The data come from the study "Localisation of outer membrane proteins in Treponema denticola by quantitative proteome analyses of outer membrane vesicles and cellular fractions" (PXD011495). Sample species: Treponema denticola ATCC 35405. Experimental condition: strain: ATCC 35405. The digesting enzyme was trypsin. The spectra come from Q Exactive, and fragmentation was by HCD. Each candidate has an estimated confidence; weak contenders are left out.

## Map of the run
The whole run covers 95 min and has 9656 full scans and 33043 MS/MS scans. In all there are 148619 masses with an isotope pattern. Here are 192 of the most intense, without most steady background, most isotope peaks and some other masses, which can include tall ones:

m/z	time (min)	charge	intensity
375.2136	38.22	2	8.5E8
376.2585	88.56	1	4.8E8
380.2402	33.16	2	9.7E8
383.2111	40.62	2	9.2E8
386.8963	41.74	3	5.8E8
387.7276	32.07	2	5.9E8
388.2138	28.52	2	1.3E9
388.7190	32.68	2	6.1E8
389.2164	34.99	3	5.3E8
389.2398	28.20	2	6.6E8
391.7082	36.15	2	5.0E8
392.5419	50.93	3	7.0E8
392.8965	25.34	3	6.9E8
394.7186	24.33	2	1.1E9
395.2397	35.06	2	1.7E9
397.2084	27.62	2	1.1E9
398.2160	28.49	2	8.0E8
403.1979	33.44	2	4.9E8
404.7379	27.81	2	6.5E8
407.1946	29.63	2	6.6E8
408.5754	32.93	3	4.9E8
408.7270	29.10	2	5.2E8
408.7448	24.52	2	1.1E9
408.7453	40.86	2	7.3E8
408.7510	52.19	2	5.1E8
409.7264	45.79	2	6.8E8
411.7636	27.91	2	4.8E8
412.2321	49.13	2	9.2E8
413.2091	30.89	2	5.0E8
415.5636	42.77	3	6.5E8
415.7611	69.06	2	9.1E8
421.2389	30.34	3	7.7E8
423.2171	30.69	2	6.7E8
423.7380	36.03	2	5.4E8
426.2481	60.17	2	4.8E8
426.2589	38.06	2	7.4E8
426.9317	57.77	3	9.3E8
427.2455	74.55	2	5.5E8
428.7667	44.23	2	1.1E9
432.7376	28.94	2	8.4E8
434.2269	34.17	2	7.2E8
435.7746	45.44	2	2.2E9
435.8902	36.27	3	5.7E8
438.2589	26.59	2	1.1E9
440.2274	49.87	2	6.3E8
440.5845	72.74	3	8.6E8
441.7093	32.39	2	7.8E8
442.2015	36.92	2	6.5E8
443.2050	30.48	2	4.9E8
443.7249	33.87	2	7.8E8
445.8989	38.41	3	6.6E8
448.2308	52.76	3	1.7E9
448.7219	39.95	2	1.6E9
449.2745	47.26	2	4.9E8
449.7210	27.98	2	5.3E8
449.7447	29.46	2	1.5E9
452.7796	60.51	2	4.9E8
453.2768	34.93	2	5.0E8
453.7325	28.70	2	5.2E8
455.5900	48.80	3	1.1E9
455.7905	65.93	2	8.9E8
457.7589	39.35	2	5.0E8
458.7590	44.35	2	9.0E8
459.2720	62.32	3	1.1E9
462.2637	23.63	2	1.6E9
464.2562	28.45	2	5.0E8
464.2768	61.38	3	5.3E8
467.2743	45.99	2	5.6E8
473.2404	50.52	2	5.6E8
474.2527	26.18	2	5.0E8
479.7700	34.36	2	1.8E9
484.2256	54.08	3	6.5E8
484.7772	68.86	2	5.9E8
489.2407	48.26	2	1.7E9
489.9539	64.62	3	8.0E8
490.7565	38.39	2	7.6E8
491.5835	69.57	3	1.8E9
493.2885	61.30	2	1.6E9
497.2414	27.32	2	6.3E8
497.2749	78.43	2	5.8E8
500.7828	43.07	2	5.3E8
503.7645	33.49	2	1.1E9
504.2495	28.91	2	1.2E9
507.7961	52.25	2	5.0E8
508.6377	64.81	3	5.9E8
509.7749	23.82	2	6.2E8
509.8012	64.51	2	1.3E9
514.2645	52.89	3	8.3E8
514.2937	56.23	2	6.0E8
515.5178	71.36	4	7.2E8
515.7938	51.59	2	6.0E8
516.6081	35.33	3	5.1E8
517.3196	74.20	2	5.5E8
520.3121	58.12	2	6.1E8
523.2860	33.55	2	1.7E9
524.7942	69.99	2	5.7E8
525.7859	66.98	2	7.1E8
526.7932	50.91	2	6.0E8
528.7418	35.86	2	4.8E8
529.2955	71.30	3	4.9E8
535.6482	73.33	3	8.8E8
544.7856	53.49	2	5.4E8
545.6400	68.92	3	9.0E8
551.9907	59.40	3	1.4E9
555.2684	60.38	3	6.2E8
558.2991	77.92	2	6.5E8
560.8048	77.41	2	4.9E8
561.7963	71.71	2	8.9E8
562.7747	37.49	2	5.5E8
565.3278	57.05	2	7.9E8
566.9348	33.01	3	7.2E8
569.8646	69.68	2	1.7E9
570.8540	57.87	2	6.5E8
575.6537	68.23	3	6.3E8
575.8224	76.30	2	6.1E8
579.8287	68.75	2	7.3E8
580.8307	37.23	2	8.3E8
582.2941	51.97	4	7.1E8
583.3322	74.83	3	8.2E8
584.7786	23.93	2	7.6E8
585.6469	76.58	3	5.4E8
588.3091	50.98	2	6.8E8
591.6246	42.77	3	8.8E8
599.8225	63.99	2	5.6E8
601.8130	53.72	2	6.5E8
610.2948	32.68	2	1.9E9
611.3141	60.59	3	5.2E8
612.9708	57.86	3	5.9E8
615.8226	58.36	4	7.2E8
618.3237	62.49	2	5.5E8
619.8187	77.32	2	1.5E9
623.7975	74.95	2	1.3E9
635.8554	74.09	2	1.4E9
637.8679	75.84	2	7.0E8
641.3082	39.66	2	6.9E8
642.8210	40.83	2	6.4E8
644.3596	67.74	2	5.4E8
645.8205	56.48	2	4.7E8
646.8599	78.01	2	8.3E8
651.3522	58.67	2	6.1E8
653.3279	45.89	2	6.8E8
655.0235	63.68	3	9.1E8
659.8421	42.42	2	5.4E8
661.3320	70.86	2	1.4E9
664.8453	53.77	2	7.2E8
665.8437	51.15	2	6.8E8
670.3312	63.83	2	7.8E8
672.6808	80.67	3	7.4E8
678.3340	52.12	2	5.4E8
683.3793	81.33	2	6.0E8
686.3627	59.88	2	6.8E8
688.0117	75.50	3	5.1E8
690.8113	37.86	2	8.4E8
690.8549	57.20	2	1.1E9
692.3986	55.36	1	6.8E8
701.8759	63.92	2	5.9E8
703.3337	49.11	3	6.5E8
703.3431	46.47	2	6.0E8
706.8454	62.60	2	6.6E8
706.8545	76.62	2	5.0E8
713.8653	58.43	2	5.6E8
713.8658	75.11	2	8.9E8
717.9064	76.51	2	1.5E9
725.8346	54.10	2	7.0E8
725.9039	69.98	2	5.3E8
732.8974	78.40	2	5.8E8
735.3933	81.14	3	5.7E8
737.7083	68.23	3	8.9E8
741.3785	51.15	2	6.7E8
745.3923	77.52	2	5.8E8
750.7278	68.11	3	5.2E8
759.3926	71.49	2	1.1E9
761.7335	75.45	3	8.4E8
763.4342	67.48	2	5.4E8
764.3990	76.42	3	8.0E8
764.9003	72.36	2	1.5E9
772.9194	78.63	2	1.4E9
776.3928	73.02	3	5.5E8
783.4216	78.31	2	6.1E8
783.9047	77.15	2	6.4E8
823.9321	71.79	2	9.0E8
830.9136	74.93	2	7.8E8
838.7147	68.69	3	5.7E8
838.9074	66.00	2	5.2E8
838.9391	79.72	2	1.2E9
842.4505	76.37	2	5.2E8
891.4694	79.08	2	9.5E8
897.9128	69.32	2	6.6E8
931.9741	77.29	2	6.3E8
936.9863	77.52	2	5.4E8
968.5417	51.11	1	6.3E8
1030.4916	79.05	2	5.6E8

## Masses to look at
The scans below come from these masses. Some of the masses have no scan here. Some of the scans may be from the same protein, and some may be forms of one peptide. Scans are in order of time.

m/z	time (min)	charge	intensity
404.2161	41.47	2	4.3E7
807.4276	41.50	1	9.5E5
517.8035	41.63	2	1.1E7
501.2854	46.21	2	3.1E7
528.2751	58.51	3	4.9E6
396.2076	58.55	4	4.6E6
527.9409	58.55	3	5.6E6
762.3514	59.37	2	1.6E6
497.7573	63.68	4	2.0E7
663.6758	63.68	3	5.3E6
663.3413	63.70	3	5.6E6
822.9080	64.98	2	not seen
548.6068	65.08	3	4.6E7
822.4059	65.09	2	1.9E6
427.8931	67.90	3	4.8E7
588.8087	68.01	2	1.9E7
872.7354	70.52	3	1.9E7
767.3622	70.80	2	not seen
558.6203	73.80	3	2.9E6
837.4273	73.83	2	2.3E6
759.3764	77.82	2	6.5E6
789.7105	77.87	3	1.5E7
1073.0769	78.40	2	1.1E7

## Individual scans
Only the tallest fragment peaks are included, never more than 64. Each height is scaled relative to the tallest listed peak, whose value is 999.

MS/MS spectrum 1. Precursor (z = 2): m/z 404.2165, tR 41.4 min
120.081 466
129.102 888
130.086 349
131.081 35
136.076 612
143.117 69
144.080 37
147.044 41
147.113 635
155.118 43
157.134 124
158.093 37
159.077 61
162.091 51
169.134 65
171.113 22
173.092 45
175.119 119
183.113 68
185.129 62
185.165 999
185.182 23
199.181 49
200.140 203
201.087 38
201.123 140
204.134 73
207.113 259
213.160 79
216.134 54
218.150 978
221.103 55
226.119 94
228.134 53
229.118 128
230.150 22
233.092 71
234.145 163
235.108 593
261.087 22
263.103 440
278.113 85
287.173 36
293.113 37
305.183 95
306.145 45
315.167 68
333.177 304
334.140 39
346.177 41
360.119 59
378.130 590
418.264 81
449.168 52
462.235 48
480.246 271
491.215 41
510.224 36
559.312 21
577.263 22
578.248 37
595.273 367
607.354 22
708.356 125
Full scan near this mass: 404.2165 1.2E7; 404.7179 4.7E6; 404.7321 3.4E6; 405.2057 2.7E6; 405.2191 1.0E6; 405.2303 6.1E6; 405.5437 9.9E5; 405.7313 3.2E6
ID: VIDFDAK
Confidence in the match: firm
Source protein: Aminopeptidase (TDE_2337, Q73K83)
Matched peaks:
120.081  imm(F)
129.102  y1-H2O
130.086  y1-NH3
147.113  y1
185.165  a2
200.140  y2-H2O
201.123  y2-NH3
213.160  b2
218.150  y2
229.118  int ID
235.108  int DF-CO
263.103  int DF
315.167  y3-H2O
333.177  y3
334.140  int FDA
378.130  int DFD
449.168  int DFDA
462.235  y4-H2O
480.246  y4
491.215  int IDFD
577.263  y5-H2O
578.248  y5-NH3
595.273  y5
708.356  y6

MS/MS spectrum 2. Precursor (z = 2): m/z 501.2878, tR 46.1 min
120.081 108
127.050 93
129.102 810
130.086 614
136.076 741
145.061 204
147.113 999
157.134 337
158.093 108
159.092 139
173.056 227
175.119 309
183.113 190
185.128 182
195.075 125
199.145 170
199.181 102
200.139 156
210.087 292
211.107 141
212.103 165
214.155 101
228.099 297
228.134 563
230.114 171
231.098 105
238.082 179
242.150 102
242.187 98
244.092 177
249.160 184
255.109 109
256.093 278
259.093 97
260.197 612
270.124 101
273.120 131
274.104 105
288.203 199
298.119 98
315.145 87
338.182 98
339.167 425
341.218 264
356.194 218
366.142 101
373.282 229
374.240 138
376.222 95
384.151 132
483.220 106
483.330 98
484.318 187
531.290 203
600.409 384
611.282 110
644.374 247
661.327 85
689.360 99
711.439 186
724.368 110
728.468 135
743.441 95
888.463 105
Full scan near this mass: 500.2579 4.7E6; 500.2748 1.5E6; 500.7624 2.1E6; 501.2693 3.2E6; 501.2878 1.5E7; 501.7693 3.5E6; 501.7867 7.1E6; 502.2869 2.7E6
ID: DGTQVQILK
Confidence in the match: good
Source protein: Aminopeptidase (TDE_2337, Q73K83)
Matched peaks:
129.102  y1-H2O
130.086  y1-NH3
145.061  a2
147.113  y1
173.056  b2
242.187  y2-H2O
256.093  b3-H2O
260.197  y2
274.104  b3
341.218  int VQI
356.194  int QVQ
373.282  y3
384.151  b4-H2O
483.220  b5-H2O
483.330  y4-H2O
484.318  y4-NH3
600.409  y5
611.282  b6-H2O
711.439  y6-NH3
724.368  b7-H2O
728.468  y6

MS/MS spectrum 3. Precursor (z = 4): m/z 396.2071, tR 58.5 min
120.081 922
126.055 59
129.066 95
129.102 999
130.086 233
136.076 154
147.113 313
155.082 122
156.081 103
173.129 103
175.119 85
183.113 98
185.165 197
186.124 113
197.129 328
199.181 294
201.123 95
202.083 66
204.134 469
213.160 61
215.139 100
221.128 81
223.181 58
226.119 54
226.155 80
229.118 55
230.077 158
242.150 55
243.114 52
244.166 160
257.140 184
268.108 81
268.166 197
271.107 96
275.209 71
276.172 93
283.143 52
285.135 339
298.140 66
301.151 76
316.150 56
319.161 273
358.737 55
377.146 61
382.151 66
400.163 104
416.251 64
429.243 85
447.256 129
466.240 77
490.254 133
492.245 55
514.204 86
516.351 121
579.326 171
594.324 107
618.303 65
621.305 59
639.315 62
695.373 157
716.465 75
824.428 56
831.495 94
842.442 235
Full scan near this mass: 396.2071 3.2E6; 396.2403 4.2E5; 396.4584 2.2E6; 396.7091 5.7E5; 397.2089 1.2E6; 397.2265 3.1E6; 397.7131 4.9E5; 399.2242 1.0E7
ID: IINDFHFTFKDGK
Confidence in the match: firm
Source protein: Aminopeptidase (TDE_2337, Q73K83)
Matched peaks:
120.081  imm(F)
129.102  y1-H2O
130.086  y1-NH3
147.113  y1
186.124  y2-H2O
199.181  a2
204.134  y2
301.151  y3-H2O
319.161  y3
377.146  int NDF
400.163  int DFH
429.243  y4-H2O
447.256  y4
490.254  y8++
492.245  int TFKD
514.204  int NDFH
594.324  y5
621.305  y10++
695.373  y6
824.428  y7-H2O
842.442  y7

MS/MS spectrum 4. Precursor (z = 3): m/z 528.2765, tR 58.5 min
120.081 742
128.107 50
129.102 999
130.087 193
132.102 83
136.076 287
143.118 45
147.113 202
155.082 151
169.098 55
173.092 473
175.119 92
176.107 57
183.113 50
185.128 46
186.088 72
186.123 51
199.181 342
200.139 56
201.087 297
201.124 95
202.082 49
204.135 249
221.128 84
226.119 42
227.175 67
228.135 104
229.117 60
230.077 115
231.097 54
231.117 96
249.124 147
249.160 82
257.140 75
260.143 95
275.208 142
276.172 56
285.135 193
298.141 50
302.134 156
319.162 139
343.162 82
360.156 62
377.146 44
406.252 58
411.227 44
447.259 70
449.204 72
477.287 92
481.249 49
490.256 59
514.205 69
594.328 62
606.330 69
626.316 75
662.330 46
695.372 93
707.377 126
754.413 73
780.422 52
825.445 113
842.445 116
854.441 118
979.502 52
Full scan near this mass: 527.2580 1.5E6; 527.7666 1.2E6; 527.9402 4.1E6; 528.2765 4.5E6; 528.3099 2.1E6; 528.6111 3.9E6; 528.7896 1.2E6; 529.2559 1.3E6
ID: IINDFHFTFKDGK isolated at M+1
Confidence in the match: firm
Source protein: Aminopeptidase (TDE_2337, Q73K83)
Matched peaks:
120.081  imm(F)
129.102  y1-H2O
130.087  y1-NH3
147.113  y1
186.123  y2-H2O
199.181  a2
204.135  y2
227.175  b2
302.134  y3-NH3
319.162  y3
343.162  int IND
377.146  int NDF
447.259  y4
481.249  y8-H2O++
490.256  y8++
514.205  int NDFH
594.328  y5
695.372  y6
842.445  y7
979.502  y8

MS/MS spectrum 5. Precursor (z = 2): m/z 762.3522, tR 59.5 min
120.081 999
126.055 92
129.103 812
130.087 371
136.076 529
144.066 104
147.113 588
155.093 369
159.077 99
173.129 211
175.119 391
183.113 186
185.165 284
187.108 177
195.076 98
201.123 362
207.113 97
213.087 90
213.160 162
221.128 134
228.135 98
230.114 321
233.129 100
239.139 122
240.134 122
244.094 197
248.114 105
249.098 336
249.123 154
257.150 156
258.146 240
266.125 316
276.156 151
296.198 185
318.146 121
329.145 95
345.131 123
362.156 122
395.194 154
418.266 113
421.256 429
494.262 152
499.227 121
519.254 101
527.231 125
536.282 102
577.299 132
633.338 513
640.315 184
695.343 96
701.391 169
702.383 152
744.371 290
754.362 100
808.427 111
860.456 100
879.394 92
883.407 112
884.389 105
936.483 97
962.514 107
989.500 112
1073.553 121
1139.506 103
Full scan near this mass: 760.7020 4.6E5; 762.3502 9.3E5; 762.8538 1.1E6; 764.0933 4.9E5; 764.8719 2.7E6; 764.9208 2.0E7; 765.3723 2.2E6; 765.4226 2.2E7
ID: HQNFLNEM(ox)AFEK
Confidence in the match: firm
Source protein: Aminopeptidase (TDE_2337, Q73K83)
Matched peaks:
120.081  imm(F)
129.103  y1-H2O
130.087  y1-NH3
147.113  y1
248.114  b2-H2O
249.098  b2-NH3
258.146  y2-H2O
266.125  b2
276.156  y2
362.156  b3-H2O
494.262  y4
527.231  b4
577.299  y5-CH4SO
640.315  b5
754.362  b6
883.407  b7
884.389  y7

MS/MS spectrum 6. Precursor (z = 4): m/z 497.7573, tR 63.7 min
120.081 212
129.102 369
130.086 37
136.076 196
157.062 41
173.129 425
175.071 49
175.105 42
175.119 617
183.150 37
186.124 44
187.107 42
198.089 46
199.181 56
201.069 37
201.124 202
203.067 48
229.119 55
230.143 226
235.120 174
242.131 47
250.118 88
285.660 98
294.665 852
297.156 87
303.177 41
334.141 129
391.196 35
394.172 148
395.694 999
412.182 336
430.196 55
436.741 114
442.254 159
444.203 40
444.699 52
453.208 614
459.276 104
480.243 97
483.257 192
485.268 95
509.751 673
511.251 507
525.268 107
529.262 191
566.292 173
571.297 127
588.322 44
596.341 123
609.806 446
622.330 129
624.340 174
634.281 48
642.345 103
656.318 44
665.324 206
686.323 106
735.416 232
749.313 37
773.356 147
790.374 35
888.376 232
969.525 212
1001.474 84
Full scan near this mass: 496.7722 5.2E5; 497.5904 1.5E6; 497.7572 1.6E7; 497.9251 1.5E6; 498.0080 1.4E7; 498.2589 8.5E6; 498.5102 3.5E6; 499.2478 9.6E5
ID: EGKDVLQSLLDSDEGARR
Confidence in the match: firm
Source protein: Aminopeptidase (TDE_2337, Q73K83)
Matched peaks:
173.129  int SL-CO
175.071  int DS-CO
175.119  y1
186.124  int GK
201.124  int SL
203.067  int DS
229.119  int LD
230.143  y4++
235.120  y6+++
285.660  y5-H2O++
294.665  y5++
297.156  b3-H2O
395.694  y7++
412.182  b4-H2O
430.196  b4
442.254  y4-NH3
444.203  y8-H2O++
444.699  y8-NH3++
453.208  y8++
459.276  y4
509.751  y9++
511.251  b5-H2O
529.262  b5
566.292  y10++
571.297  y5-NH3
588.322  y5
609.806  y11++
624.340  b6-H2O
642.345  b6
665.324  y12-NH3++
686.323  y6-NH3
773.356  y7-NH3
790.374  y7
888.376  y8-NH3
1001.474  y9-NH3

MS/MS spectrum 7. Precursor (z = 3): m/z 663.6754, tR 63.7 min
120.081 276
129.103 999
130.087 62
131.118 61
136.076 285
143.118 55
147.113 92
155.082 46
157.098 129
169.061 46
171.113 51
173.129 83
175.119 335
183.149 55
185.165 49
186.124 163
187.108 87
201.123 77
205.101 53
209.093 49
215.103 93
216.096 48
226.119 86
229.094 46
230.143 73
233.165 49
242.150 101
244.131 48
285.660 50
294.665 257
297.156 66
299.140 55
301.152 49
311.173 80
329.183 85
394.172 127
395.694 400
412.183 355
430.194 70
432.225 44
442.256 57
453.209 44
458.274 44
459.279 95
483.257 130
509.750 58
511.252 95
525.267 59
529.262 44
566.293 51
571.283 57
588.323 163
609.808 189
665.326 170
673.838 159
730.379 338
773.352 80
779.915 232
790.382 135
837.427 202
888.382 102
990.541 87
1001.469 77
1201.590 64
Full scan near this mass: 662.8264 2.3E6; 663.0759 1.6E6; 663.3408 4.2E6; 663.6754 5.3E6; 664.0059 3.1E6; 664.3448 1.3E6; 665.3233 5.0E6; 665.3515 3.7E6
ID: EGKDVLQSLLDSDEGARR isolated at M+1
Confidence in the match: firm
Source protein: Aminopeptidase (TDE_2337, Q73K83)
Matched peaks:
169.061  b2-H2O
173.129  int SL-CO
175.119  y1
186.124  int GK
187.108  int DV-CO
201.123  int SL
215.103  int DV
216.096  int QS
230.143  y4++
242.150  int LQ
244.131  int KD
285.660  y5-H2O++
294.665  y5++
297.156  b3-H2O
301.152  int GKD
311.173  int LQS-H2O
329.183  int LQS
395.694  y7++
412.183  b4-H2O
430.194  b4
442.256  y4-NH3
453.209  y8++
459.279  y4
509.750  y9++
511.252  b5-H2O
529.262  b5
566.293  y10++
588.323  y5
609.808  y11++
665.326  y12-NH3++
673.838  y12++
730.379  y13++
773.352  y7-NH3
779.915  y14++
790.382  y7
837.427  y15++
888.382  y8-NH3
1001.469  y9-NH3
1201.590  y11-NH3

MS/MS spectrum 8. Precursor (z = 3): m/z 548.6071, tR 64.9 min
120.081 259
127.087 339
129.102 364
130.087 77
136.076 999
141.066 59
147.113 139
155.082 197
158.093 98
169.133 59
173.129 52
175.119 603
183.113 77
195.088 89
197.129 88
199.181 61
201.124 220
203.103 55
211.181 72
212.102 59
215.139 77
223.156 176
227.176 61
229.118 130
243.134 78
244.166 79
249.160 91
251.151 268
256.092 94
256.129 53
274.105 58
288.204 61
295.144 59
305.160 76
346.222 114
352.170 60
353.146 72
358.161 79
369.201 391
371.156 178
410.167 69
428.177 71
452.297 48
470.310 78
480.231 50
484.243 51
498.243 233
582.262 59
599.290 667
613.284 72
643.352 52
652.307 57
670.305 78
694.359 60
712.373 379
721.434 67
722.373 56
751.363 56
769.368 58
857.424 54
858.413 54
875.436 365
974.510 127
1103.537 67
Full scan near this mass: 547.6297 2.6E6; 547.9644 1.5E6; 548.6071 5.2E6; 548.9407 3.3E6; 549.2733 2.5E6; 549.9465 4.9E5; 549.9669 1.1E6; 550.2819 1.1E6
ID: GPGTDLEVYLTEGHR
Confidence in the match: firm
Source protein: Aminopeptidase (TDE_2337, Q73K83)
Matched peaks:
127.087  a2
136.076  imm(Y)
155.082  b2
158.093  y1-NH3
175.119  y1
195.088  int GH
197.129  int LT-H2O
201.124  int DL-CO
212.102  b3
215.139  int LT
229.118  int DL
243.134  int LE
256.092  int GTD-H2O
256.129  int PGT
274.105  int GTD
295.144  b4-H2O
352.170  y3-NH3
358.161  int DLE
369.201  y3
371.156  int PGTD
410.167  b5-H2O
428.177  b5
480.231  y4-H2O
484.243  int PGTDL
498.243  y4
582.262  y5-NH3
599.290  y5
613.284  int PGTDLE
670.305  b7
694.359  y6-H2O
712.373  y6
751.363  b8-H2O
769.368  b8
857.424  y7-H2O
858.413  y7-NH3
875.436  y7
974.510  y8
1103.537  y9

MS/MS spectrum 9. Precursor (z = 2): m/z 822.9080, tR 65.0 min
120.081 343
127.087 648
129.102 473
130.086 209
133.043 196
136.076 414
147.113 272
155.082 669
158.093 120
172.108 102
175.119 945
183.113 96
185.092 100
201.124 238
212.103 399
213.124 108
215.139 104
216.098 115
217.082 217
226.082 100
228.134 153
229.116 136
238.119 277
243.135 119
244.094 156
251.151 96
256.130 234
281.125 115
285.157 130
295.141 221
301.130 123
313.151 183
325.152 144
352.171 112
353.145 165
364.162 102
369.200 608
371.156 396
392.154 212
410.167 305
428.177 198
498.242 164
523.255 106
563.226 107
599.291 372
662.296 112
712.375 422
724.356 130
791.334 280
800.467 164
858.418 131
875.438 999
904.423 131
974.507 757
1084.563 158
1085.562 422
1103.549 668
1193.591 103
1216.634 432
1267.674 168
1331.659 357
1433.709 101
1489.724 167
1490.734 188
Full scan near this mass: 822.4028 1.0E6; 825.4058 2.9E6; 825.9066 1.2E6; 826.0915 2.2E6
ID: GPGTDLEVYLTEGHR isolated at M+1
Confidence in the match: firm
Source protein: Aminopeptidase (TDE_2337, Q73K83)
Matched peaks:
127.087  a2
136.076  imm(Y)
155.082  b2
158.093  y1-NH3
175.119  y1
212.103  b3
215.139  int LT
217.082  int TD
238.119  int PGT-H2O
243.135  int LE
256.130  int PGT
285.157  a4
295.141  b4-H2O
313.151  b4
352.171  y3-NH3
369.200  y3
371.156  int PGTD
410.167  b5-H2O
428.177  b5
498.242  y4
523.255  b6-H2O
599.291  y5
712.375  y6
858.418  y7-NH3
875.438  y7
974.507  y8
1103.549  y9
1216.634  y10
1331.659  y11
1489.724  y13
1490.734  y13 isotope

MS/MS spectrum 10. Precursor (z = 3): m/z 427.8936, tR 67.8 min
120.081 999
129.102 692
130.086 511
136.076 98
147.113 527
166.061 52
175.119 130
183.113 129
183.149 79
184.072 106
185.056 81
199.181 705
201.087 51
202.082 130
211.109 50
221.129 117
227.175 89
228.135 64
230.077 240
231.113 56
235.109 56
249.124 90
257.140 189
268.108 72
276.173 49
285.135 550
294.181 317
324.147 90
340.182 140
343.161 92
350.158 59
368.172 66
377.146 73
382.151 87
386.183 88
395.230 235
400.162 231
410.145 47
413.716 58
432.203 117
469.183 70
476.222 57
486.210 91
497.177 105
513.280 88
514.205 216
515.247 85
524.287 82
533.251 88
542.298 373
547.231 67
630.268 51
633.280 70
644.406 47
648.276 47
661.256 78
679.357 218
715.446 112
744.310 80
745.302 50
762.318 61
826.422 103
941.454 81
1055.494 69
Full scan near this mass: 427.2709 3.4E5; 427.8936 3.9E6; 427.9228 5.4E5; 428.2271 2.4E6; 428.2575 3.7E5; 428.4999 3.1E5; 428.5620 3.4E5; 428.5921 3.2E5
Against scan 3, this peptide measures about 300.14 Da lighter. Shared peaks include scan 3's y1. Moved by the same mass, divided by the ion's charge: that scan's y5 to 294.181 (y2 here), y6 to 395.230 (y3 here), y7 to 542.298 (y4 here), y8++ to 340.182 (y5++ here).
ID: IINDFHFTFK
Confidence in the match: firm
Source protein: Aminopeptidase (TDE_2337, Q73K83)
Matched peaks:
120.081  imm(F)
129.102  y1-H2O
130.086  y1-NH3
147.113  y1
199.181  a2
202.082  int ND-CO
221.129  int FT-CO
227.175  b2
228.135  int IN
230.077  int ND
231.113  int FT-H2O
249.124  int FT
257.140  int FH-CO
276.173  y2-H2O
285.135  int FH
294.181  y2
340.182  y5++
343.161  int IND
368.172  int HFT-H2O
377.146  int NDF
386.183  int HFT
395.230  y3
400.162  int DFH
413.716  y6++
432.203  int FHF
514.205  int NDFH
524.287  y4-H2O
533.251  int FHFT
542.298  y4
547.231  int DFHF
679.357  y5
826.422  y6
941.454  y7
1055.494  y8

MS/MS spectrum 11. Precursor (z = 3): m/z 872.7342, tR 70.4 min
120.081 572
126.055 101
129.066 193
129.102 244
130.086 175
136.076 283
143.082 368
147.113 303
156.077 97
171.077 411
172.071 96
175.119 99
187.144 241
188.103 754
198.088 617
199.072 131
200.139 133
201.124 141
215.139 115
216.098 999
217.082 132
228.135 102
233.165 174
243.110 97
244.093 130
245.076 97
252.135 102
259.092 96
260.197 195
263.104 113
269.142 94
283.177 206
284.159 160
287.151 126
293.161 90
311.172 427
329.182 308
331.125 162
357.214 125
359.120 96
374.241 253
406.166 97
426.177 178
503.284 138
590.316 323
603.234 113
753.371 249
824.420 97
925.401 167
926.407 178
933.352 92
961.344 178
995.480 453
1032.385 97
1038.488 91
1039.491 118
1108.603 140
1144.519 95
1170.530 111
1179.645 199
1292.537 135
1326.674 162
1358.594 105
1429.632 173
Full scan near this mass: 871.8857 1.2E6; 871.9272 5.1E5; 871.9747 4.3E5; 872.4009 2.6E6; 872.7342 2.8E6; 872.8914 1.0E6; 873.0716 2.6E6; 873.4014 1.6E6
ID: NTLFDENASC(cam)HFAIGNAYSENIK isolated at M+1
Confidence in the match: good
Source protein: Aminopeptidase (TDE_2337, Q73K83)
Matched peaks:
120.081  imm(F)
129.102  y1-H2O
130.086  y1-NH3
136.076  imm(Y)
147.113  y1
172.071  int GN
187.144  int TL-CO
188.103  a2
198.088  b2-H2O
199.072  b2-NH3
200.139  int NI-CO
215.139  int TL
216.098  b2
217.082  int SE
228.135  int NI
243.110  int GNA
244.093  int EN
245.076  int DE
260.197  y2
263.104  int FD
287.151  y5-NH3++
311.172  b3-H2O
329.182  b3
331.125  int SEN
357.214  y3-NH3
359.120  int DEN
374.241  y3
503.284  y4
590.316  y5
824.420  y7
995.480  y9
1326.674  y12

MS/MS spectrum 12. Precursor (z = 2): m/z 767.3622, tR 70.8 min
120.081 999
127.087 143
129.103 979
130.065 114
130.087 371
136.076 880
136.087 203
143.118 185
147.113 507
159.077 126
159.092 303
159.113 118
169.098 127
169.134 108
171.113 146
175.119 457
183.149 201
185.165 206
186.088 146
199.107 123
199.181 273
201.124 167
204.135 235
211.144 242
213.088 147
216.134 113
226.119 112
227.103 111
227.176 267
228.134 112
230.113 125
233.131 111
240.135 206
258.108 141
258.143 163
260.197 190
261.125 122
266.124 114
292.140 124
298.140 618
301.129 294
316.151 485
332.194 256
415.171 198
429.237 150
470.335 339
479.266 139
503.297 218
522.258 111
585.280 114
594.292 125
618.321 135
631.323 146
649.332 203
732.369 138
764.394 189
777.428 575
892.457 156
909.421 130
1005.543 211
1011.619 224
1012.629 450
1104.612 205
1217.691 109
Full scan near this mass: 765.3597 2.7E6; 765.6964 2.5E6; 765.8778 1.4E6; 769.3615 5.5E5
ID: unidentified

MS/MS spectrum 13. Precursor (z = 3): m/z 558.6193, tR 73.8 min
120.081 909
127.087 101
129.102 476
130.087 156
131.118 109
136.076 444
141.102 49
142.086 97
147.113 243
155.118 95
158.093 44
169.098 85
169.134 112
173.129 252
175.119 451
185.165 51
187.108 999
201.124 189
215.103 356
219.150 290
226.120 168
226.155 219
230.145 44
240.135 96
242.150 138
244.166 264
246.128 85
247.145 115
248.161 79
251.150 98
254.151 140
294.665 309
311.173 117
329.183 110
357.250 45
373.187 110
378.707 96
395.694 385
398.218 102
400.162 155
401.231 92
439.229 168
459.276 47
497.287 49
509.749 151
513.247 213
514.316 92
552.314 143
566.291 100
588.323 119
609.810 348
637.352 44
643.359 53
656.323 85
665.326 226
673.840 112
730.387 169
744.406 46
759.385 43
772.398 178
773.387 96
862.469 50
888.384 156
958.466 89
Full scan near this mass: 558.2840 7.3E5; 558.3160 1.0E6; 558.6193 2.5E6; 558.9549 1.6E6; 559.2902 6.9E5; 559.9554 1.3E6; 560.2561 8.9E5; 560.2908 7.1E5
Compared with scan 6, this peptide measures about 314.16 Da lighter. The peaks in common include that scan's y4, y4++, y5, y5++, y7++, y9++, y10++ and y11++. Moved by the same mass: that scan's b5 to 215.103 (b2 here).
ID: DVLQSLLDSDEGARR
Confidence in the match: firm
Source protein: Aminopeptidase (TDE_2337, Q73K83)
Matched peaks:
158.093  y1-NH3
175.119  y1
187.108  a2
215.103  b2
230.145  y4++
294.665  y5++
311.173  int LQS-H2O
329.183  int LQS
395.694  y7++
459.276  y4
509.749  y9++
566.291  y10++
588.323  y5
609.810  y11++
665.326  y12-NH3++
673.840  y12++
730.387  y13++
888.384  y8-NH3

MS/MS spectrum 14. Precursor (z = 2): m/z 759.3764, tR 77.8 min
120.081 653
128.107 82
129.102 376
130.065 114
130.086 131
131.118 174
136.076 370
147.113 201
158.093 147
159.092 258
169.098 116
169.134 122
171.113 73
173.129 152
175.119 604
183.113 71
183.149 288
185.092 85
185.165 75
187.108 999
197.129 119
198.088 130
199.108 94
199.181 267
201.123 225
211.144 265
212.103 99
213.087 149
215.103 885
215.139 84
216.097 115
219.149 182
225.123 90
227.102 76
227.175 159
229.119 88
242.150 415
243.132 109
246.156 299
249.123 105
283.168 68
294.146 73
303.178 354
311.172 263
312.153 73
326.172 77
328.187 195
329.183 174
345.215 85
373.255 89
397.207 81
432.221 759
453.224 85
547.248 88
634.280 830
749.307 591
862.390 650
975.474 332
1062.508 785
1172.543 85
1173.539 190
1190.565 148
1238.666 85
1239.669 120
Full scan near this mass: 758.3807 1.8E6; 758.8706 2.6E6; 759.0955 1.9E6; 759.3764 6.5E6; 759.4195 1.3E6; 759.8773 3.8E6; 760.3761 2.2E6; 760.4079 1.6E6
Relative to scan 13, this peptide measures about 156.10 Da lighter. Shared peaks include scan 13's b2 and y1. Moved by the same mass: that scan's y4 to 303.178 (y3 here), y5 to 432.221 (y4 here).
ID: DVLQSLLDSDEGAR
Confidence in the match: firm
Source protein: Aminopeptidase (TDE_2337, Q73K83)
Matched peaks:
158.093  y1-NH3
173.129  int SL-CO
175.119  y1
183.113  int SL-H2O
187.108  a2
198.088  int QS-H2O
199.181  int LL-CO
201.123  int SL
215.103  b2
216.097  int QS
227.175  int LL
229.119  int LD
242.150  int LQ
246.156  y2
303.178  y3
311.172  int LQS-H2O
328.187  b3
329.183  int LQS
432.221  y4
547.248  y5
634.280  y6
749.307  y7
862.390  y8
975.474  y9
1062.508  y10
1173.539  y11-NH3
1190.565  y11

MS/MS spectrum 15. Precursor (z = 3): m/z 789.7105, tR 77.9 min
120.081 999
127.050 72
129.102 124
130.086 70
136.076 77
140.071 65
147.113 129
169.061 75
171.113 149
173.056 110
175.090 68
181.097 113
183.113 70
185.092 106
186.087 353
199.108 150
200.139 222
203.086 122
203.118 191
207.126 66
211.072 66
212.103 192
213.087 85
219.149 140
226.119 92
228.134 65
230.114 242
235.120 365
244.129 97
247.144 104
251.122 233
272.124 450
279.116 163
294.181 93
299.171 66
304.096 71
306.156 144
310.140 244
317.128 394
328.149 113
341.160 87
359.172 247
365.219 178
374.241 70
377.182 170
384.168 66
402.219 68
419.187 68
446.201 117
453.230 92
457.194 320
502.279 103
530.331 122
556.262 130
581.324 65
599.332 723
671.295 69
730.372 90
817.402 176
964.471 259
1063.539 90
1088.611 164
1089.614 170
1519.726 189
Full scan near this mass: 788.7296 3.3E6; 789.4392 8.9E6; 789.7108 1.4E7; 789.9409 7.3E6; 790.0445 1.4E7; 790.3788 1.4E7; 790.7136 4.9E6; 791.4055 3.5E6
ID: GDVFMANIPTEEVFSMPHAFK
Confidence in the match: firm
Source protein: Aminopeptidase (TDE_2337, Q73K83)
Matched peaks:
120.081  imm(F)
129.102  y1-H2O
130.086  y1-NH3
147.113  y1
173.056  b2
183.113  y3++
244.129  a3
272.124  b3
294.181  y2
299.171  int ANI
306.156  int PHA
310.140  int PTE-H2O
317.128  int MAN
328.149  int PTE
365.219  y3
457.194  int PTEE
502.279  y4
556.262  int PTEEV
599.332  y5
730.372  y6
817.402  y7
964.471  y8
1063.539  y9
1519.726  y13

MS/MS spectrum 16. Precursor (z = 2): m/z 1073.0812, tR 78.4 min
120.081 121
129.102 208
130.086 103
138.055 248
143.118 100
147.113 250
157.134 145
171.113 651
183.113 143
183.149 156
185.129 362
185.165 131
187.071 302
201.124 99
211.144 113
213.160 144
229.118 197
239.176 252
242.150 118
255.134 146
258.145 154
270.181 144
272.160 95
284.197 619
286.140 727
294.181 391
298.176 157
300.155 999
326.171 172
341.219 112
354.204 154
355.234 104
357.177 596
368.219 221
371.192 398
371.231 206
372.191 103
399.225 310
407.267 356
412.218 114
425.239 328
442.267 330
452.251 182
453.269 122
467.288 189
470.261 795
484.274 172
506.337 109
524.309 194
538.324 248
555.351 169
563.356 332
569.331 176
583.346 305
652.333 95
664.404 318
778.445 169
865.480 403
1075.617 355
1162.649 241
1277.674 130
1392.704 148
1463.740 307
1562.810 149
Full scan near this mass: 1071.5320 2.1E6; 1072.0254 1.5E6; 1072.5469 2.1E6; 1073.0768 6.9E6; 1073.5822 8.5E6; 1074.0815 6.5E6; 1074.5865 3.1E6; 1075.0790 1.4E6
ID: LGEVALVADDSPISNTGVLFK
Confidence in the match: firm
Source protein: Aminopeptidase (TDE_2337, Q73K83)
Matched peaks:
120.081  imm(F)
129.102  y1-H2O
130.086  y1-NH3
143.118  a2
147.113  y1
157.134  int AL-CO
171.113  b2
183.113  int IS-H2O
183.149  int PI-CO
185.129  int AL
185.165  int LV-CO
187.071  int GE
201.124  int IS
211.144  int PI
213.160  int LV
229.118  int EV
258.145  int TGV
270.181  int GVL
272.160  a3
284.197  int VAL
286.140  int GEV
294.181  y2
298.176  int SPI
300.155  b3
355.234  int ALVA
357.177  int GEVA
371.231  a4
372.191  int NTGV
399.225  b4
407.267  y3
412.218  int PISN
442.267  a5
452.251  b5-H2O
470.261  b5
506.337  y4
555.351  a6
563.356  y5
583.346  b6
664.404  y6
778.445  y7
865.480  y8
1075.617  y10
1162.649  y11
1277.674  y12
1392.704  y13
1463.740  y14
1562.810  y15

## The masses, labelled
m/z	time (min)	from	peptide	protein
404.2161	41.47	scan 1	VIDFDAK	Aminopeptidase (Q73K83)
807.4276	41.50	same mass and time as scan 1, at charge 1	VIDFDAK	Aminopeptidase (Q73K83)
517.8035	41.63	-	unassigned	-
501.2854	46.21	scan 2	DGTQVQILK	Aminopeptidase (Q73K83)
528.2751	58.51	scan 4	IINDFHFTFKDGK isolated at M+1	Aminopeptidase (Q73K83)
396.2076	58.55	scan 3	IINDFHFTFKDGK	Aminopeptidase (Q73K83)
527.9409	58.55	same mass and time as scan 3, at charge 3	IINDFHFTFKDGK	Aminopeptidase (Q73K83)
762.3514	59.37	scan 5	HQNFLNEM(ox)AFEK	Aminopeptidase (Q73K83)
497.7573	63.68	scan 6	EGKDVLQSLLDSDEGARR	Aminopeptidase (Q73K83)
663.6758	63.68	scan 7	EGKDVLQSLLDSDEGARR isolated at M+1	Aminopeptidase (Q73K83)
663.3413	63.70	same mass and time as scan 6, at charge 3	EGKDVLQSLLDSDEGARR	Aminopeptidase (Q73K83)
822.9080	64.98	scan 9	GPGTDLEVYLTEGHR isolated at M+1	Aminopeptidase (Q73K83)
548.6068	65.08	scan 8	GPGTDLEVYLTEGHR	Aminopeptidase (Q73K83)
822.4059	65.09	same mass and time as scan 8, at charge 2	GPGTDLEVYLTEGHR	Aminopeptidase (Q73K83)
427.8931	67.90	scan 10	IINDFHFTFK	Aminopeptidase (Q73K83)
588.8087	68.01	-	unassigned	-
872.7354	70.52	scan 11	NTLFDENASC(cam)HFAIGNAYSENIK isolated at M+1	Aminopeptidase (Q73K83)
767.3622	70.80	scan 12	unassigned	-
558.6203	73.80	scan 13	DVLQSLLDSDEGARR	Aminopeptidase (Q73K83)
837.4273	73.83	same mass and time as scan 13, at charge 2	DVLQSLLDSDEGARR	Aminopeptidase (Q73K83)
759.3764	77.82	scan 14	DVLQSLLDSDEGAR	Aminopeptidase (Q73K83)
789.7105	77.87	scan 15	GDVFMANIPTEEVFSMPHAFK	Aminopeptidase (Q73K83)
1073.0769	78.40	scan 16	LGEVALVADDSPISNTGVLFK	Aminopeptidase (Q73K83)

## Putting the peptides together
- Scans 1, 2, 3, 4, 5, 6, 7, 8, 9, 10, 11, 13, 14, 15 and 16: 12 peptides of Aminopeptidase (TDE_2337, Q73K83). These scans cover residues 197-208, 213-227, 238-258, 275-356 and 395-403 of its 409 residues.